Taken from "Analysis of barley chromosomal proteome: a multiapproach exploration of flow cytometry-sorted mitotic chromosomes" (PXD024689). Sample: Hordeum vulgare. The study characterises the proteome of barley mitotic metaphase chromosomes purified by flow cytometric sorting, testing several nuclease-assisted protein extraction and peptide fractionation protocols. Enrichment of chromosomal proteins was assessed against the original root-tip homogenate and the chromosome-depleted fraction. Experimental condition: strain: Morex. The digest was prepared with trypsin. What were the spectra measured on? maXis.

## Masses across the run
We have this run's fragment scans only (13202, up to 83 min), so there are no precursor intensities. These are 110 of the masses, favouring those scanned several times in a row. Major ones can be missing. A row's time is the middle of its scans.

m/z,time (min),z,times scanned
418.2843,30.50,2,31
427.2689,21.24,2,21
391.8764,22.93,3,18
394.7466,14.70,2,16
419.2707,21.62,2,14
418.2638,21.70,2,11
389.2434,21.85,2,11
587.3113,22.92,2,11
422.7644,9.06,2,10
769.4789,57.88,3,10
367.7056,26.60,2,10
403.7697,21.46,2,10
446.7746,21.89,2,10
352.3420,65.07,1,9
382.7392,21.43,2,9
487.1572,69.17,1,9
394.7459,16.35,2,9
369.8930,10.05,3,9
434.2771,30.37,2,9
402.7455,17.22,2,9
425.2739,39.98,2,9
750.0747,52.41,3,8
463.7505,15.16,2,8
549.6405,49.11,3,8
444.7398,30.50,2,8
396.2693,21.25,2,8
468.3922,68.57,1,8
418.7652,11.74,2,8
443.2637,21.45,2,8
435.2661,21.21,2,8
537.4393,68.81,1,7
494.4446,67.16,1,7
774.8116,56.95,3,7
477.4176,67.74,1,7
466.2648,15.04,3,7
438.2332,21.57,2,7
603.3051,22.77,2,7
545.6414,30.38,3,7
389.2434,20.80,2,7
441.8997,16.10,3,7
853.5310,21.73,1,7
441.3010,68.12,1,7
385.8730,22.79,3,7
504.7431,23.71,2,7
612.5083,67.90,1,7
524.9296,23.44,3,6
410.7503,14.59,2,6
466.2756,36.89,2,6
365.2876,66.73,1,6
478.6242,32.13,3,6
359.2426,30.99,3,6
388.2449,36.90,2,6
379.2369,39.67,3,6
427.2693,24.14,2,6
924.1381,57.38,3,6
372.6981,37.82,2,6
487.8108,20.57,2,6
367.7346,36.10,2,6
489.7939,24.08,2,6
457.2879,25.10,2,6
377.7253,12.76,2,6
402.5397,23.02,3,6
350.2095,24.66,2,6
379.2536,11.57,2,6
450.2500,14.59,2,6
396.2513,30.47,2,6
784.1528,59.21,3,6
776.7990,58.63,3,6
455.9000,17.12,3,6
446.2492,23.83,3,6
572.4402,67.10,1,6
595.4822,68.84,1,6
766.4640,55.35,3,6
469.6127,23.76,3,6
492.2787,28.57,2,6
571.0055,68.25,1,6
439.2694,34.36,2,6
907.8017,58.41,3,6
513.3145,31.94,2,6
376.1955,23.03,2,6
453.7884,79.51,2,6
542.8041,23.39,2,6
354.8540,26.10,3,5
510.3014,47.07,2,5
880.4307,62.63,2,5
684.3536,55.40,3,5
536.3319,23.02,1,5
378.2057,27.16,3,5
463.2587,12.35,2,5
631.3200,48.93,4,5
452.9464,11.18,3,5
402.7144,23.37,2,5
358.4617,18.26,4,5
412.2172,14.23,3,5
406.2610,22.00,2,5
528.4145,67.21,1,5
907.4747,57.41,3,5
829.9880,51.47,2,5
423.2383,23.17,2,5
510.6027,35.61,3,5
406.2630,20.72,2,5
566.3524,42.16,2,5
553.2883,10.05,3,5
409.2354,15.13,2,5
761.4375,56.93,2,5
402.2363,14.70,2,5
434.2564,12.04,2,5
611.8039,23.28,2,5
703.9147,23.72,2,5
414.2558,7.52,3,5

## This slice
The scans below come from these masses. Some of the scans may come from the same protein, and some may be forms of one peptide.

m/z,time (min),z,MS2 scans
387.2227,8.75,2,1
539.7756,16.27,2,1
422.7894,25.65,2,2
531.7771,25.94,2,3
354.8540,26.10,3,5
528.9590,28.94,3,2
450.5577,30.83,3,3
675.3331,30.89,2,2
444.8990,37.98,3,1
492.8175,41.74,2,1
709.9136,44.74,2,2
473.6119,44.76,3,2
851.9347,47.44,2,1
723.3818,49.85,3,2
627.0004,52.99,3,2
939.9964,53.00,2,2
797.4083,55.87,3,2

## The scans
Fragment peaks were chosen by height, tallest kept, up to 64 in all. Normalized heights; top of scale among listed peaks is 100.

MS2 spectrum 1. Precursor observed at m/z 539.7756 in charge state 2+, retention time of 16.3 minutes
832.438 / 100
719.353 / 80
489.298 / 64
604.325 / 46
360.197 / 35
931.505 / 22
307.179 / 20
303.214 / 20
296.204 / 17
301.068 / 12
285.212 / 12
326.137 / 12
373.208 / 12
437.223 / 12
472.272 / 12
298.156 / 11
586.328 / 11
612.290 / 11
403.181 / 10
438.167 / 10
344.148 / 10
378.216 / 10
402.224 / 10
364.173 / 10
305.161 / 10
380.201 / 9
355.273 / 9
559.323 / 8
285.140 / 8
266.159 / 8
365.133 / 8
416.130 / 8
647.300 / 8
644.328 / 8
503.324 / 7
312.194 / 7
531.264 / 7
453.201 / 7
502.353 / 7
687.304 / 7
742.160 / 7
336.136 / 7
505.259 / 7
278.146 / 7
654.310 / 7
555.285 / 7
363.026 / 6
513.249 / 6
Candidates, best first:
- M[Oxidation]VLDDWKR (prob. 99%)
Explained peaks:
mz,ion
832.44,y6
719.35,y5
489.30,y3
604.33,y4
360.20,b3
931.51,y7
303.21,y2
472.27,y3-NH3
344.15,internal LDD
531.26,precursor-NH3^2

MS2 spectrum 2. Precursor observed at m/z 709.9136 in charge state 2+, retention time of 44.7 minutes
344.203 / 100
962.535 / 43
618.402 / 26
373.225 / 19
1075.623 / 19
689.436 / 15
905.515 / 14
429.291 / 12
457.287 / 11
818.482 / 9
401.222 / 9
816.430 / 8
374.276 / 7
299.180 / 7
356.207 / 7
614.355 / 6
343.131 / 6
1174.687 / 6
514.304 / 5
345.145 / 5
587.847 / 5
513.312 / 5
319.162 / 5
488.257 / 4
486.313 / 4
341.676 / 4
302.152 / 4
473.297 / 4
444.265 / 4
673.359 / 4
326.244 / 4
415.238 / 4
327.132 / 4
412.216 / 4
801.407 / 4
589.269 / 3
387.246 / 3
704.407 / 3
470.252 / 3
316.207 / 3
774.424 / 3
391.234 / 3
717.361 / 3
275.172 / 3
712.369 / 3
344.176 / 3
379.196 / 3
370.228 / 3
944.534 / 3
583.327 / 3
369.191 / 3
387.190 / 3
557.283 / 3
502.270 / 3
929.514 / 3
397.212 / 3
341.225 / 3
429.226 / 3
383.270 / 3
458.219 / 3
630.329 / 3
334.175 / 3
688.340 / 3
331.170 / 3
Candidates, best first:
- MLVIGSEAPFKVK (prob. 99%)
Explained peaks:
mz,ion
344.20,b3
962.54,y9
618.40,y5
373.23,internal PFK
1075.62,y10
689.44,y6
905.52,y8
429.29,a4
457.29,b4
818.48,y7
374.28,y3
1174.69,y11
514.30,b5
345.15,internal GSEA
587.85,y11^2
486.31,a5
444.27,internal APFK
326.24,internal LVI
316.21,a3
712.37,b7-H2O
944.53,y9-H2O
583.33,b6-H2O
387.19,internal IGSE
383.27,internal LVIG

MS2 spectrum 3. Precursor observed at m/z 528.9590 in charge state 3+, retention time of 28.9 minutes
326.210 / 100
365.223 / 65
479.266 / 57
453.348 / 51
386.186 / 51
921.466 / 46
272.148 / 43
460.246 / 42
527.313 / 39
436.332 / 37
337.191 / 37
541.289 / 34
Candidates, best first:
- [Acetyl]-ALVLHSGSGNKNAFK (prob. 60%)
Explained peaks:
mz,ion
326.21,b3
365.22,y3
479.27,y4

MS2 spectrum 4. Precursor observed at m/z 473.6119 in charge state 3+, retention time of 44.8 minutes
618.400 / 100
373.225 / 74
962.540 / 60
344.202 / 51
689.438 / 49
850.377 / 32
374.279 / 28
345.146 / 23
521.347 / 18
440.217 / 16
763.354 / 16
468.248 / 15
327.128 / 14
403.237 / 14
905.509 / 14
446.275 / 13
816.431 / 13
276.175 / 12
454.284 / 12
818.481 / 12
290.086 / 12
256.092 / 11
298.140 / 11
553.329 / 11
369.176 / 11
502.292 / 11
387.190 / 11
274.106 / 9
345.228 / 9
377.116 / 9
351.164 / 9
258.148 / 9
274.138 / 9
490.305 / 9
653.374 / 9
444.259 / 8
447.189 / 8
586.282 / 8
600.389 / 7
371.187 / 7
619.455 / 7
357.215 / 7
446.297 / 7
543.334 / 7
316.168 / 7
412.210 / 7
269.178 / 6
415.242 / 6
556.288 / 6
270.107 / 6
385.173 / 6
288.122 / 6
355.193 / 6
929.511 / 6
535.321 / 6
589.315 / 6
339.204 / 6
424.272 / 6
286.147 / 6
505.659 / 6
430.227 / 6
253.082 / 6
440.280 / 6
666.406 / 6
The same neutral mass as scan 2, in a different charge state and at about the same time. Recurring here: scan 2's b3, y3, y5, y6, y7, y8 and y9.
Candidates, best first:
- MLVIGSEAPFKVK (prob. 99%)
Explained peaks:
mz,ion
618.40,y5
373.23,internal PFK
962.54,y9
344.20,b3
689.44,y6
374.28,y3
521.35,y4
905.51,y8
818.48,y7
256.09,internal GSE-H2O
298.14,internal EAP
387.19,internal IGSE
274.11,internal GSE
258.15,internal IGS
444.26,y8-H2O^2
357.22,internal VIGS
316.17,internal APF
385.17,internal SEAP
288.12,internal SEA

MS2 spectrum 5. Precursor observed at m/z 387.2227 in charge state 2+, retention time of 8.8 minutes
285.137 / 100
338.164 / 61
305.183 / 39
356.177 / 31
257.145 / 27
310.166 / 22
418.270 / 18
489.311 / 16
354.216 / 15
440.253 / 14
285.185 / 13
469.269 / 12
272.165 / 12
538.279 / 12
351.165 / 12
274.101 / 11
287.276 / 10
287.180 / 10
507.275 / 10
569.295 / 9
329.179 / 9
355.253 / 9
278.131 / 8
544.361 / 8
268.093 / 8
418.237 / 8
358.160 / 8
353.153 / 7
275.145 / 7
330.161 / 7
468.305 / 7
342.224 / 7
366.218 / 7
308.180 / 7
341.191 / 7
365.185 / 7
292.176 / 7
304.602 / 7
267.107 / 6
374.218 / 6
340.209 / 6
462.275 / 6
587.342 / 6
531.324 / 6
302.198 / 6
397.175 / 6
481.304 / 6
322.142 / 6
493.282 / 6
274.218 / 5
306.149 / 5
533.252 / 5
Candidates, best first:
- HFAISAK (prob. 80%)
Explained peaks:
mz,ion
285.14,b2
338.16,b3-H2O
305.18,y3
356.18,b3
257.15,a2
418.27,y4
489.31,y5
469.27,b4
272.17,internal AIS
538.28,b5-H2O

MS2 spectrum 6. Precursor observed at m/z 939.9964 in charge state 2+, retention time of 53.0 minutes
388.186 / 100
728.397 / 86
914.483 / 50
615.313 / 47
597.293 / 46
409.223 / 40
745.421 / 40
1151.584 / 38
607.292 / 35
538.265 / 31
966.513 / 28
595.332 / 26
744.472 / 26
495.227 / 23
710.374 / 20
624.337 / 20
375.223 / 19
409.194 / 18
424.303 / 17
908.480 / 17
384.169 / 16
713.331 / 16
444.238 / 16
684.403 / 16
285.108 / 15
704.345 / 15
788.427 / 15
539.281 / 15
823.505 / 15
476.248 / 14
Candidates, best first:
- SKGDNLLWGGSLIEYAR (prob. 90%)
Explained peaks:
mz,ion
388.19,b4
728.40,b7
914.48,b8
615.31,b6
597.29,b6-H2O
409.22,y3
1151.58,y10
538.27,y4
624.34,y11-NH3^2
908.48,y8

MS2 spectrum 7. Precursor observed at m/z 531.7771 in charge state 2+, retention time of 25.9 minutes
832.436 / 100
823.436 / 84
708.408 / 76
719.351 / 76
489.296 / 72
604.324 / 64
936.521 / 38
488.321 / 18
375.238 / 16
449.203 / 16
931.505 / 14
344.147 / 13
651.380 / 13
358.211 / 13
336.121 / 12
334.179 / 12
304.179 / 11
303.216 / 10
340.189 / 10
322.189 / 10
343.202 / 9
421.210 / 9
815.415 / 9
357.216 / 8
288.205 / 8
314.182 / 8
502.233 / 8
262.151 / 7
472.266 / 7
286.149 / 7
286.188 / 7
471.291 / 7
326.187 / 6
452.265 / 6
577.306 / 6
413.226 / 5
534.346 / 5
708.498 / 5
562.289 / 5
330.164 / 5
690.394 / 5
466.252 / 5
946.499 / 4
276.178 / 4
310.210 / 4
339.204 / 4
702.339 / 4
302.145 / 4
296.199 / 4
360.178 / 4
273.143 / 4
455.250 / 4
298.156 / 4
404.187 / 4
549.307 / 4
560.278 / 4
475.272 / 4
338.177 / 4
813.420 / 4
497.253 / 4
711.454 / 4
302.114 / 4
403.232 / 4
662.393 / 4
Against scan 1, the neutral mass is about 16.00 Da lighter. The peaks in common include that scan's y2, y3, y4, y5, y6 and y7.
Candidates, best first:
- MVLDDWKR (prob. 99%)
Explained peaks:
mz,ion
832.44,y6
719.35,y5
489.30,y3
604.32,y4
931.51,y7
344.15,internal LDD
303.22,y2
815.42,y6-NH3
472.27,y3-NH3
286.19,y2-NH3
466.25,y7^2
360.18,y5^2
302.11,internal DW

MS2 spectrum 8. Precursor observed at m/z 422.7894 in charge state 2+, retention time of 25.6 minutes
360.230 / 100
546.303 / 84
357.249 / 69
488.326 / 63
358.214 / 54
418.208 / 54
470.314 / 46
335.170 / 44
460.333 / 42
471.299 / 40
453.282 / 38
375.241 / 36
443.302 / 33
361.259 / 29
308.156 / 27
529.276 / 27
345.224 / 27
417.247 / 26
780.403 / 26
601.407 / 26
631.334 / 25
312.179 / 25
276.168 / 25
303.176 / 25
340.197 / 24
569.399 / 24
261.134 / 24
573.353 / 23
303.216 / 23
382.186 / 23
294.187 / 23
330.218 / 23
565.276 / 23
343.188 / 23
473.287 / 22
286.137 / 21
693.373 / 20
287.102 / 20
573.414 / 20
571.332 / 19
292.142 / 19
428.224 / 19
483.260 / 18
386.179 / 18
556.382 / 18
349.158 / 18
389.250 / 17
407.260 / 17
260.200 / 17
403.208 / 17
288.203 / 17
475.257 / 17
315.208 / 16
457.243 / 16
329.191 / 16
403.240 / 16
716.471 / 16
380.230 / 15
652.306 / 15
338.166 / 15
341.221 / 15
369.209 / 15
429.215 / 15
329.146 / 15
Candidates, best first:
- KFVILPK (prob. 95%)
Explained peaks:
mz,ion
360.23,internal FVI
357.25,y3
488.33,b4
358.21,b3-NH3
470.31,b4-H2O
471.30,b4-NH3
375.24,b3
601.41,b5
276.17,b2
569.40,y5
573.41,a5
716.47,y6
341.22,b6-NH3^2

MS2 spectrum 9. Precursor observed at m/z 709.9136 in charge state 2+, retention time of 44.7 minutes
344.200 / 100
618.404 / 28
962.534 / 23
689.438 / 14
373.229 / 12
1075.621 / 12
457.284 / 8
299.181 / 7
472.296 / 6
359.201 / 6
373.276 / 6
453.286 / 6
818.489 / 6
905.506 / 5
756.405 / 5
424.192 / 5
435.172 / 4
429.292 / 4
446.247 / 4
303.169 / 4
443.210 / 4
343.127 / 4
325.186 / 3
Same precursor as scan 2 and at about the same time. Recurring here: that scan's b3, b4, y5, y6, y7, y8, y9 and y10.
Candidates, best first:
- MLVIGSEAPFKVK (prob. 99%)
Explained peaks:
mz,ion
344.20,b3
618.40,y5
962.53,y9
689.44,y6
1075.62,y10
457.28,b4
472.30,internal PFKV
818.49,y7
905.51,y8
429.29,a4

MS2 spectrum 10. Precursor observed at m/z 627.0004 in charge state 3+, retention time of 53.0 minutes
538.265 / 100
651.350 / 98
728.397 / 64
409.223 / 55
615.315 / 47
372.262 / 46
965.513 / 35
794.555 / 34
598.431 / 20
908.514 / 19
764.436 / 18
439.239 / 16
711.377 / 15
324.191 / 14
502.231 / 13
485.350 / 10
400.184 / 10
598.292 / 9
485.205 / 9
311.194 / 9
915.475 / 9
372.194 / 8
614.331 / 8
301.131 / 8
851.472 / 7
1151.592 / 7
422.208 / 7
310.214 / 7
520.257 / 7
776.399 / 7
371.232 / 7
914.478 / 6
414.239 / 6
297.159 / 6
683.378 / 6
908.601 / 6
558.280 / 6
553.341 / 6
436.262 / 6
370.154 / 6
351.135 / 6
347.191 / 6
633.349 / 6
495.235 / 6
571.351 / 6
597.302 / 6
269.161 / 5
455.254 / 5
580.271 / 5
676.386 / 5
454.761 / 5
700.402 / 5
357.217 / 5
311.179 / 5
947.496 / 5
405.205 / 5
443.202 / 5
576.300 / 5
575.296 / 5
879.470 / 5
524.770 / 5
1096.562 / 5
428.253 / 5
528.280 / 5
Same neutral mass as scan 6, at another charge and at about the same time. Shared peaks include that scan's b6, b7, b8, y3, y4 and y10.
Candidates, best first:
- SKGDNLLWGGSLIEYAR (prob. 99%)
Explained peaks:
mz,ion
538.27,y4
651.35,y5
728.40,b7
409.22,y3
615.32,b6
965.51,y9
764.44,y6
711.38,b7-NH3
502.23,b5
400.18,internal GDNL
598.29,b6-NH3
485.21,b5-NH3
301.13,internal WGG
851.47,y7
1151.59,y10
520.26,y4-H2O
371.23,internal GSLI
914.48,b8
558.28,b11^2
597.30,b6-H2O
700.40,a7
947.50,y9-H2O
576.30,y10^2

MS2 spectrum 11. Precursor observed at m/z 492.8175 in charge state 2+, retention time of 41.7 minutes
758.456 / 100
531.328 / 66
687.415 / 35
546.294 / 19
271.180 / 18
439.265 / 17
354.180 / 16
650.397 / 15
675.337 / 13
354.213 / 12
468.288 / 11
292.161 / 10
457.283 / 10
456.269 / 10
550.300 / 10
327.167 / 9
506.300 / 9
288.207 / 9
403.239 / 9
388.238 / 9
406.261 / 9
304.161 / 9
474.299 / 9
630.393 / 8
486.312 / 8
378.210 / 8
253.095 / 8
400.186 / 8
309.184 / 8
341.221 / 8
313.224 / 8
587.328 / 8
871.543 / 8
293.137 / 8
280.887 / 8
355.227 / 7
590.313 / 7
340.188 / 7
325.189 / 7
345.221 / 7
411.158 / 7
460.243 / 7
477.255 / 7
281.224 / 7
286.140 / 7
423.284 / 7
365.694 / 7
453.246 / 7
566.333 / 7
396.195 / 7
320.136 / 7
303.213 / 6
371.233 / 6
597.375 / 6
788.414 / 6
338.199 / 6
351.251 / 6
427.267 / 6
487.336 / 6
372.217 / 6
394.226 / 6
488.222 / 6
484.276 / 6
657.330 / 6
Candidates, best first:
- LLAGVGSVLR (prob. 99%)
Explained peaks:
mz,ion
758.46,y8
531.33,y5
687.42,y7
271.18,y2-NH3
457.28,y4-NH3
288.21,y2
474.30,y4
630.39,y6
341.22,internal LAGV
871.54,y9
427.27,y9-H2O^2

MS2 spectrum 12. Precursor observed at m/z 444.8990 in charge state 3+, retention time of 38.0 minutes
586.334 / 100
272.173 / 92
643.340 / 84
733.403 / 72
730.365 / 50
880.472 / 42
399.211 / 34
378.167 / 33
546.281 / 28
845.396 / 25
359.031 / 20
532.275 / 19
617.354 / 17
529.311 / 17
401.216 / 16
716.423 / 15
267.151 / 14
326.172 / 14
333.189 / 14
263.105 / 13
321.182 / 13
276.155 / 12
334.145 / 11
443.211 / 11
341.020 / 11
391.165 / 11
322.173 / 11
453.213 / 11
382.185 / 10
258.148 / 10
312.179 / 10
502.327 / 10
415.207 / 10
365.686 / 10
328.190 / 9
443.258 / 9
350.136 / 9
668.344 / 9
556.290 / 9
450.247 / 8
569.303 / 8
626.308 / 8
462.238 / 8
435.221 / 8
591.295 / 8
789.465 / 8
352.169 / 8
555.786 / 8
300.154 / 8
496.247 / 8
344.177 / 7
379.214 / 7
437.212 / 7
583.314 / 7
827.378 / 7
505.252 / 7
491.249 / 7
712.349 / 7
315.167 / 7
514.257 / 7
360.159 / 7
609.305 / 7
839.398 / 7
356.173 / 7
Candidates, best first:
- VIGAFDSPFSHR (prob. 99%)
Explained peaks:
mz,ion
643.34,y5
730.37,y6
399.21,y3
546.28,y4
845.40,y7
391.17,internal GAFD
322.17,y5^2
382.19,y3-NH3
312.18,y2
365.69,y6^2
350.14,internal FDS
626.31,y5-NH3
827.38,y7-H2O
712.35,y6-H2O

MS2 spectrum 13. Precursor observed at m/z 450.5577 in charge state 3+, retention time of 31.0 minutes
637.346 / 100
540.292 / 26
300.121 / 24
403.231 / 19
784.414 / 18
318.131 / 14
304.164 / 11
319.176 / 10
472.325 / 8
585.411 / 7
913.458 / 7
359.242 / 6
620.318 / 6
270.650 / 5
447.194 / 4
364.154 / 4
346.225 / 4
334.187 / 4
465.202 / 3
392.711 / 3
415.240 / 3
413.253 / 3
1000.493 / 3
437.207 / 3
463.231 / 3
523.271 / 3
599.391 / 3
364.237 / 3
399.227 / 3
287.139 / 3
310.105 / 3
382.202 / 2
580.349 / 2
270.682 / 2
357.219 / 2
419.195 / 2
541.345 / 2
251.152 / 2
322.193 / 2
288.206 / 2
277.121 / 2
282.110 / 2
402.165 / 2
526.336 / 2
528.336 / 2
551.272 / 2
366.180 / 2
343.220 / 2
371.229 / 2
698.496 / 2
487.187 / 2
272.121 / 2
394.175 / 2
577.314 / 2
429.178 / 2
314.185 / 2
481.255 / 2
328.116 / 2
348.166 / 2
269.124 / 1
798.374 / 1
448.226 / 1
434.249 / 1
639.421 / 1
Candidates, best first:
- TFTSEFPHVER (prob. 99%)
Explained peaks:
mz,ion
637.35,y5
540.29,y4
300.12,internal TSE-H2O
403.23,y3
784.41,y6
318.13,internal TSE
304.16,y2
319.18,y5^2
913.46,y7
620.32,y5-NH3
270.65,y4^2
364.15,internal SEF
334.19,internal PHV
465.20,internal FTSE
392.71,y6^2
1000.49,y8
437.21,b4
463.23,internal PHVE
523.27,y4-NH3
287.14,y2-NH3
419.20,b4-H2O
277.12,internal EF
551.27,y9^2
366.18,internal HVE
481.26,internal FPHV
448.23,y7-H2O^2

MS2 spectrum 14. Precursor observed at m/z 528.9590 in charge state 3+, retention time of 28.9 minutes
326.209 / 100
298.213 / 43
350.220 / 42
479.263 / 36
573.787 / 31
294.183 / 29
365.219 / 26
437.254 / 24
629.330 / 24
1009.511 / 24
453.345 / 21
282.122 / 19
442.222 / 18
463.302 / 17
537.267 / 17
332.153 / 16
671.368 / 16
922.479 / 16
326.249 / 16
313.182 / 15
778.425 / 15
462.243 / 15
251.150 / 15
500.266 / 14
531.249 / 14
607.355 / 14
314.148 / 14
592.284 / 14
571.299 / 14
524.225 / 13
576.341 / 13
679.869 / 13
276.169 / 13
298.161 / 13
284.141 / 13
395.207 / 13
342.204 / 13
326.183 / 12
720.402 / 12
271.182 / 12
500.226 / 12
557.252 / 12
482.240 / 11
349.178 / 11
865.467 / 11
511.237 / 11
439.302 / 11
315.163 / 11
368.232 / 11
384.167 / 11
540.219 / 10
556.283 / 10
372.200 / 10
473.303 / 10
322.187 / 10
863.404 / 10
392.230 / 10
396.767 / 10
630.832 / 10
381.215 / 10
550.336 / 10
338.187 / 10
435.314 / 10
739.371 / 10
Candidates, best first:
- [Acetyl]-ALVLHSGSGNKNAFK (prob. 99%)
Explained peaks:
mz,ion
326.21,b3
298.21,a3
350.22,internal VLH
479.26,y4
573.79,y11^2
294.18,y2
365.22,y3
437.25,internal VLHS
1009.51,y10
282.12,internal HSG
463.30,internal LVLH
922.48,y9
778.43,y7
462.24,y4-NH3
607.36,y5
679.87,y13^2
395.21,internal LHSG
720.40,b7
865.47,y8

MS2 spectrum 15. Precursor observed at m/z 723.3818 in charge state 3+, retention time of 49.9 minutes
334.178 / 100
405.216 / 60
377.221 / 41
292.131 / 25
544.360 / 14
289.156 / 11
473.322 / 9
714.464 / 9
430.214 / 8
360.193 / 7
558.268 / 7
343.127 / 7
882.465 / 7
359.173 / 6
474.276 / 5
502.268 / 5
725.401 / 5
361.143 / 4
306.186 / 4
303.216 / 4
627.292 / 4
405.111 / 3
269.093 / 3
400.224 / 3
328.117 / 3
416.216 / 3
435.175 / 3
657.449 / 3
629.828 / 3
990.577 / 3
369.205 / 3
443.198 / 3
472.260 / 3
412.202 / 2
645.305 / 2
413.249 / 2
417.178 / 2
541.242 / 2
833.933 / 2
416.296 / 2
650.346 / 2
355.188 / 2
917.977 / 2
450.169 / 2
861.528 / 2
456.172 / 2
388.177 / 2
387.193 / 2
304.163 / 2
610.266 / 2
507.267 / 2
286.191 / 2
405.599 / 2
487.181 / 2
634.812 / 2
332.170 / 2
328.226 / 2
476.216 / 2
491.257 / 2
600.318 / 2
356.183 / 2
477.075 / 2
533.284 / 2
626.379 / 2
Candidates, best first:
- LGYAPFNAQSEEFGIAGLKR (prob. 99%)
Explained peaks:
mz,ion
334.18,b3
405.22,b4
377.22,a4
292.13,internal GYA
544.36,y5
473.32,y4
714.46,y7
430.21,internal APFN
558.27,internal PFNAQ
882.47,y16^2
359.17,internal PFN
474.28,a5
502.27,b5
306.19,a3
303.22,y2
657.45,y6
990.58,y9
645.31,internal PFNAQS
833.93,y15^2
416.30,y3
917.98,y17^2
861.53,y8
286.19,y2-NH3

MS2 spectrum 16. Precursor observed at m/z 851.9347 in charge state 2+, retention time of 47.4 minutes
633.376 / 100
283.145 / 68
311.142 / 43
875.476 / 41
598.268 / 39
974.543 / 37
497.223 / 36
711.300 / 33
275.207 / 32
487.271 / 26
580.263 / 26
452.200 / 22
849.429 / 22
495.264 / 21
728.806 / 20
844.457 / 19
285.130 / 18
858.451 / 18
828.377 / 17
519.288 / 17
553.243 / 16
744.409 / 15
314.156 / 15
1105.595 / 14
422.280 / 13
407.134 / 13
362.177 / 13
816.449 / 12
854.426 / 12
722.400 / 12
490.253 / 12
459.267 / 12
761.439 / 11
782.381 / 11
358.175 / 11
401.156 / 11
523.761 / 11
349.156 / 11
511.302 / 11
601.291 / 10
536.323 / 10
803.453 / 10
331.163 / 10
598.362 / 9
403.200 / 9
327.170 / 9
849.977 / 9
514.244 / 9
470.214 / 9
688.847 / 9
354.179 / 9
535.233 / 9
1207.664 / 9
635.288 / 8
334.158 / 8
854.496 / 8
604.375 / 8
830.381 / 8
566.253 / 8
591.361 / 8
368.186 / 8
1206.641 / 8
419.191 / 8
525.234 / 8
Candidates, best first:
- YFWTMVNQPNFKK (prob. 99%)
Explained peaks:
mz,ion
633.38,y5
283.15,a2
311.14,b2
875.48,y7
598.27,b4
974.54,y8
497.22,b3
711.30,b5-H2O
275.21,y2
487.27,internal PNFK
580.26,b4-H2O
858.45,y7-NH3
828.38,b6
519.29,y4-NH3
744.41,y6-NH3
1105.60,y9
422.28,y3
761.44,y6
536.32,y4
334.16,internal FW
1206.64,y10

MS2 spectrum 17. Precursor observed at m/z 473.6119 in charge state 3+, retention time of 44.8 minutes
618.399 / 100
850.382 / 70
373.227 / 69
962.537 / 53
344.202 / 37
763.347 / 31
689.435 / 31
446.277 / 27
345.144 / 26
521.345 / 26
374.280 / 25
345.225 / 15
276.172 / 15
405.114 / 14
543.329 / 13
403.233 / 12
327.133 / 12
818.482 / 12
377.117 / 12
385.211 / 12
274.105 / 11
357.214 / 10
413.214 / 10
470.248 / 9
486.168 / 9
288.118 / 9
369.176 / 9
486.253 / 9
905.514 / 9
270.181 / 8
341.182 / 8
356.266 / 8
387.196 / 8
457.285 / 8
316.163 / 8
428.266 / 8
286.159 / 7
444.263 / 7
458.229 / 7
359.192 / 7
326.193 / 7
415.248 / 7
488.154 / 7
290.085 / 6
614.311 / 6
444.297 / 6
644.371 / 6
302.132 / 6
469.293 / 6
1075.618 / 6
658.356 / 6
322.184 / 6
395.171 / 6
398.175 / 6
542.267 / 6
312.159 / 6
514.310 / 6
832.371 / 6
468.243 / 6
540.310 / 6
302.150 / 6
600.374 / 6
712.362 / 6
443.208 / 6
Same precursor as scan 4 and at about the same time. Recurring here: scan 4's b3, y3, y4, y5, y6, y7, y8 and y9.
Candidates, best first:
- MLVIGSEAPFKVK (prob. 99%)
Explained peaks:
mz,ion
618.40,y5
373.23,internal PFK
962.54,y9
344.20,b3
689.44,y6
345.14,internal GSEA
521.35,y4
374.28,y3
345.23,y6^2
818.48,y7
274.11,internal GSE
357.21,internal VIGS
288.12,internal SEA
905.51,y8
270.18,internal VIG
356.27,y3-H2O
457.29,b4
444.26,y8-H2O^2
326.19,b3-H2O
1075.62,y10
514.31,b5
712.36,b7-H2O

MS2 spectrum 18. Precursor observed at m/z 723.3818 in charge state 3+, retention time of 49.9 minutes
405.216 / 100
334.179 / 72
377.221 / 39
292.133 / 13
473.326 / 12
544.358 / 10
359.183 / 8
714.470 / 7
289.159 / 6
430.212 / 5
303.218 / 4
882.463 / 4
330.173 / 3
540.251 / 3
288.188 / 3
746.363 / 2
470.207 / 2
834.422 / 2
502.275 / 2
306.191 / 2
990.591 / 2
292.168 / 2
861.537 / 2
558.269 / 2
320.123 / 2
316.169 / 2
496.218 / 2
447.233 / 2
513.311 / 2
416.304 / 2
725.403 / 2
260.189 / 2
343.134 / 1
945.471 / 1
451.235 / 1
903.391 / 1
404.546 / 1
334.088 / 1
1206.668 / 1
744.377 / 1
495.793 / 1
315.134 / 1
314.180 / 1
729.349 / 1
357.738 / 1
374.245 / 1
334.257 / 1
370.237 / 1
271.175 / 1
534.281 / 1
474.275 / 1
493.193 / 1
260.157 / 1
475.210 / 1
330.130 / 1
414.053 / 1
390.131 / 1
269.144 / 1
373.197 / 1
The same precursor as scan 15 and at about the same time. Recurring here: scan 15's y2, y3, y4, y5, y7, y8, y9 and y16^2.
Candidates, best first:
- LGYAPFNAQSEEFGIAGLKR (prob. 99%)
Explained peaks:
mz,ion
405.22,b4
334.18,b3
377.22,a4
292.13,internal GYA
473.33,y4
544.36,y5
714.47,y7
430.21,internal APFN
303.22,y2
882.46,y16^2
746.36,b7-NH3
834.42,b8
502.28,b5
990.59,y9
861.54,y8
558.27,internal PFNAQ
316.17,b3-H2O
416.30,y3
945.47,b9-NH3
1206.67,y11
495.79,y9^2
357.74,y7^2
474.28,a5

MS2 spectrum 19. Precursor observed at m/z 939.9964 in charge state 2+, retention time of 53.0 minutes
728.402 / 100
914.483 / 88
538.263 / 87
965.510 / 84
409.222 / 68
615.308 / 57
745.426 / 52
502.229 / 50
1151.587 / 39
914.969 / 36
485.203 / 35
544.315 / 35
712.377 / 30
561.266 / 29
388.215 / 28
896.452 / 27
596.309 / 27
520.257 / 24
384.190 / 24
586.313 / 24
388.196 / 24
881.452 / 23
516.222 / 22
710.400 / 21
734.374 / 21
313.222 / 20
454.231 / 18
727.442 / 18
Same precursor as scan 6 and at about the same time. The peaks in common include that scan's b6, b7, b8, y3, y4 and y10.
Candidates, best first:
- SKGDNLLWGGSLIEYAR (prob. 90%)
Explained peaks:
mz,ion
728.40,b7
914.48,b8
538.26,y4
965.51,y9
409.22,y3
615.31,b6
502.23,b5
1151.59,y10
485.20,b5-NH3
896.45,b8-H2O
520.26,y4-H2O
710.40,b7-H2O

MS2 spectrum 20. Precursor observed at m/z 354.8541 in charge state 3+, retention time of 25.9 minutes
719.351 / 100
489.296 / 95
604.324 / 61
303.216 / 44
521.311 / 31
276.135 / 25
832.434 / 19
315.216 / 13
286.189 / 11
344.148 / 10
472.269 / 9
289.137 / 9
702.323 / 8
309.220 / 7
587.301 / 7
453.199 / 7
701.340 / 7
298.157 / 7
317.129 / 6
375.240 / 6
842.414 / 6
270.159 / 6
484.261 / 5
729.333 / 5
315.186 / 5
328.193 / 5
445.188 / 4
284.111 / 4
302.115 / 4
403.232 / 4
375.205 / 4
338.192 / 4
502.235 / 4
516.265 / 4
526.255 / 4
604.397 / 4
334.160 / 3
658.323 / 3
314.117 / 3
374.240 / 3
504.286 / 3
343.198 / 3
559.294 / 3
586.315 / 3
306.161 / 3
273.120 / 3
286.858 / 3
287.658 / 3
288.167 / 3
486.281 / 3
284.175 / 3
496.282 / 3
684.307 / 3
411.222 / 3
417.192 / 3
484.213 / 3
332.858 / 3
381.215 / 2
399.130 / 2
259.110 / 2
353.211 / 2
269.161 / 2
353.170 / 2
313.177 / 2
The same neutral mass as scan 7, in a different charge state and at about the same time. Shared peaks include scan 7's y2, y3, y4, y5 and y6.
Candidates, best first:
- MVLDDWKR (prob. 99%)
Explained peaks:
mz,ion
719.35,y5
489.30,y3
604.32,y4
303.22,y2
832.43,y6
286.19,y2-NH3
344.15,internal LDD
472.27,y3-NH3
702.32,y5-NH3
587.30,y4-NH3
701.34,y5-H2O
315.19,internal WK
302.12,internal DW
586.32,y4-H2O

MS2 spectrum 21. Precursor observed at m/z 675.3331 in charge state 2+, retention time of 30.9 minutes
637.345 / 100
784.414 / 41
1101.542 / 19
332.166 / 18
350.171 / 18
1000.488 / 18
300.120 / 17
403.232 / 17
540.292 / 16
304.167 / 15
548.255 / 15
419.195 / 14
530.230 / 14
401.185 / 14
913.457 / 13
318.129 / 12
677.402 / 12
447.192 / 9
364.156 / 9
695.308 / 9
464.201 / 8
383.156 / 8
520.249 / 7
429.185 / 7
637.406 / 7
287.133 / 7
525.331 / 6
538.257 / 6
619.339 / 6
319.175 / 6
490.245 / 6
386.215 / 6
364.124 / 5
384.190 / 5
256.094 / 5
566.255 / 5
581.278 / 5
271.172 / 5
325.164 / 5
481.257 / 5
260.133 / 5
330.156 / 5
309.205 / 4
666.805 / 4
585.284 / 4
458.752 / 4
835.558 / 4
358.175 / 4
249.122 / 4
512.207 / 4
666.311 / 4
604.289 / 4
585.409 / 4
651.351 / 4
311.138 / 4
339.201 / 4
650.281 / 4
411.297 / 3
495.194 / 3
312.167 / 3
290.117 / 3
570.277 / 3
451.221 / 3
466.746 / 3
The same neutral mass as scan 13, at another charge and at about the same time. Recurring here: scan 13's y2, y3, y4, y5, y5^2, y6, y7 and y8.
Candidates, best first:
- TFTSEFPHVER (prob. 99%)
Explained peaks:
mz,ion
637.35,y5
784.41,y6
1101.54,y9
332.17,b3-H2O
350.17,b3
1000.49,y8
300.12,internal TSE-H2O
403.23,y3
540.29,y4
304.17,y2
419.20,b4-H2O
913.46,y7
318.13,internal TSE
695.31,b6-H2O
287.13,y2-NH3
538.26,a5
619.34,y5-H2O
319.18,y5^2
566.26,b5
481.26,internal FPHV
249.12,b2

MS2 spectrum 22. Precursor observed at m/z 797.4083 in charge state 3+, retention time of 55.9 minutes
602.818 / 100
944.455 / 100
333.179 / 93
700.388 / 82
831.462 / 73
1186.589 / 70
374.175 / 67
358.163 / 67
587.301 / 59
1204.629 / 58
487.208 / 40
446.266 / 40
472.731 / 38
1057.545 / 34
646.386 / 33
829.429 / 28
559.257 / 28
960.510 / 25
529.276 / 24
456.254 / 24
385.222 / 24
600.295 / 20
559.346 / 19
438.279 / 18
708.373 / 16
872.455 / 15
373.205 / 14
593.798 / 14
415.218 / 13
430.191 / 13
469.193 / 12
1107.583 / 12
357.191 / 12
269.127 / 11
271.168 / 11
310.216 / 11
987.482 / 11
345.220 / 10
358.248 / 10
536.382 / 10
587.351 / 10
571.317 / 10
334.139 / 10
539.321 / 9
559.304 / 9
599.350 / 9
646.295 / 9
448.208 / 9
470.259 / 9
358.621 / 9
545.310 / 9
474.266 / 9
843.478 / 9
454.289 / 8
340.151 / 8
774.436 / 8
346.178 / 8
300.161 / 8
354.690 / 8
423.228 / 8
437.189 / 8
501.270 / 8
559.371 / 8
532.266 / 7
Candidates, best first:
- RVEAMIEDLEPFEGQSLLDAK (prob. 99%)
Explained peaks:
mz,ion
602.82,y11^2
944.46,b8
333.18,y3
700.39,b6
831.46,y8
1186.59,b10
374.18,internal MIE
358.16,internal IED
587.30,b5
1204.63,y11
487.21,internal EDLE
446.27,y4
472.73,b8^2
1057.55,b9
646.39,y6
829.43,b7
559.26,internal PFEGQ
960.51,y9
529.28,b9^2
456.25,b4
385.22,b3
559.35,y5
593.80,b10^2
415.22,b7^2
1107.58,y10
271.17,y5-H2O^2
559.30,a5
340.15,internal IED-H2O
774.44,y7

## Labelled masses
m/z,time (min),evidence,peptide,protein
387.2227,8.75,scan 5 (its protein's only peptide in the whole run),HFAISAK (uncertain),"Calreticulin (A0A8I7B675), if the peptide is right (rests on one peptide)"
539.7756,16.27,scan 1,M[Oxidation]VLDDWKR,Elongation factor 1-gamma 2 (M0WF40)
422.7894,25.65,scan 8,KFVILPK,DNA damage-binding protein 1 (A0A8I6YZN2)
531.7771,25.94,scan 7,MVLDDWKR,Elongation factor 1-gamma 2 (M0WF40)
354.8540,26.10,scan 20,MVLDDWKR,Elongation factor 1-gamma 2 (M0WF40)
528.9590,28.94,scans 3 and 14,[Acetyl]-ALVLHSGSGNKNAFK,Elongation factor 1-gamma 2 (M0WF40)
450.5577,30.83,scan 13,TFTSEFPHVER,Elongation factor 1-gamma 2 (M0WF40)
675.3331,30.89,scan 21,TFTSEFPHVER,Elongation factor 1-gamma 2 (M0WF40)
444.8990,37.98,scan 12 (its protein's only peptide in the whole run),VIGAFDSPFSHR,glutathione transferase (F2DPQ7) (rests on one peptide)
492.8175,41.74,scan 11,LLAGVGSVLR,DNA damage-binding protein 1 (A0A8I6YZN2)
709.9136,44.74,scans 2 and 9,MLVIGSEAPFKVK,Elongation factor 1-gamma 2 (M0WF40)
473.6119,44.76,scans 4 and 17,MLVIGSEAPFKVK,Elongation factor 1-gamma 2 (M0WF40)
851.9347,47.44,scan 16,YFWTMVNQPNFKK,Elongation factor 1-gamma 2 (M0WF40)
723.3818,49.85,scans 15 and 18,LGYAPFNAQSEEFGIAGLKR,Elongation factor 1-gamma 2 (M0WF40)
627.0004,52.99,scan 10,SKGDNLLWGGSLIEYAR,Elongation factor 1-gamma 2 (M0WF40)
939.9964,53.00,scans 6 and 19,SKGDNLLWGGSLIEYAR,Elongation factor 1-gamma 2 (M0WF40)
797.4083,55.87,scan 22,RVEAMIEDLEPFEGQSLLDAK,Elongation factor 1-gamma 2 (M0WF40)

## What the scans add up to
- Scans 1, 2, 4, 6, 7, 9, 10, 13, 14, 15, 16, 17, 18, 19, 20, 21 and 22: 8 peptides of Elongation factor 1-gamma 2 (LOC123411776, M0WF40). These scans cover residues 2-16, 77-93, 117-136, 178-201, 265-272, 339-351 and 390-410 of its 413 residues. Scan 3 may belong here too.
- Scans 8 and 11: 2 peptides of DNA damage-binding protein 1 (LOC123404214, A0A8I6YZN2). These scans cover residues 793-799 and 970-979 of its 1227 residues.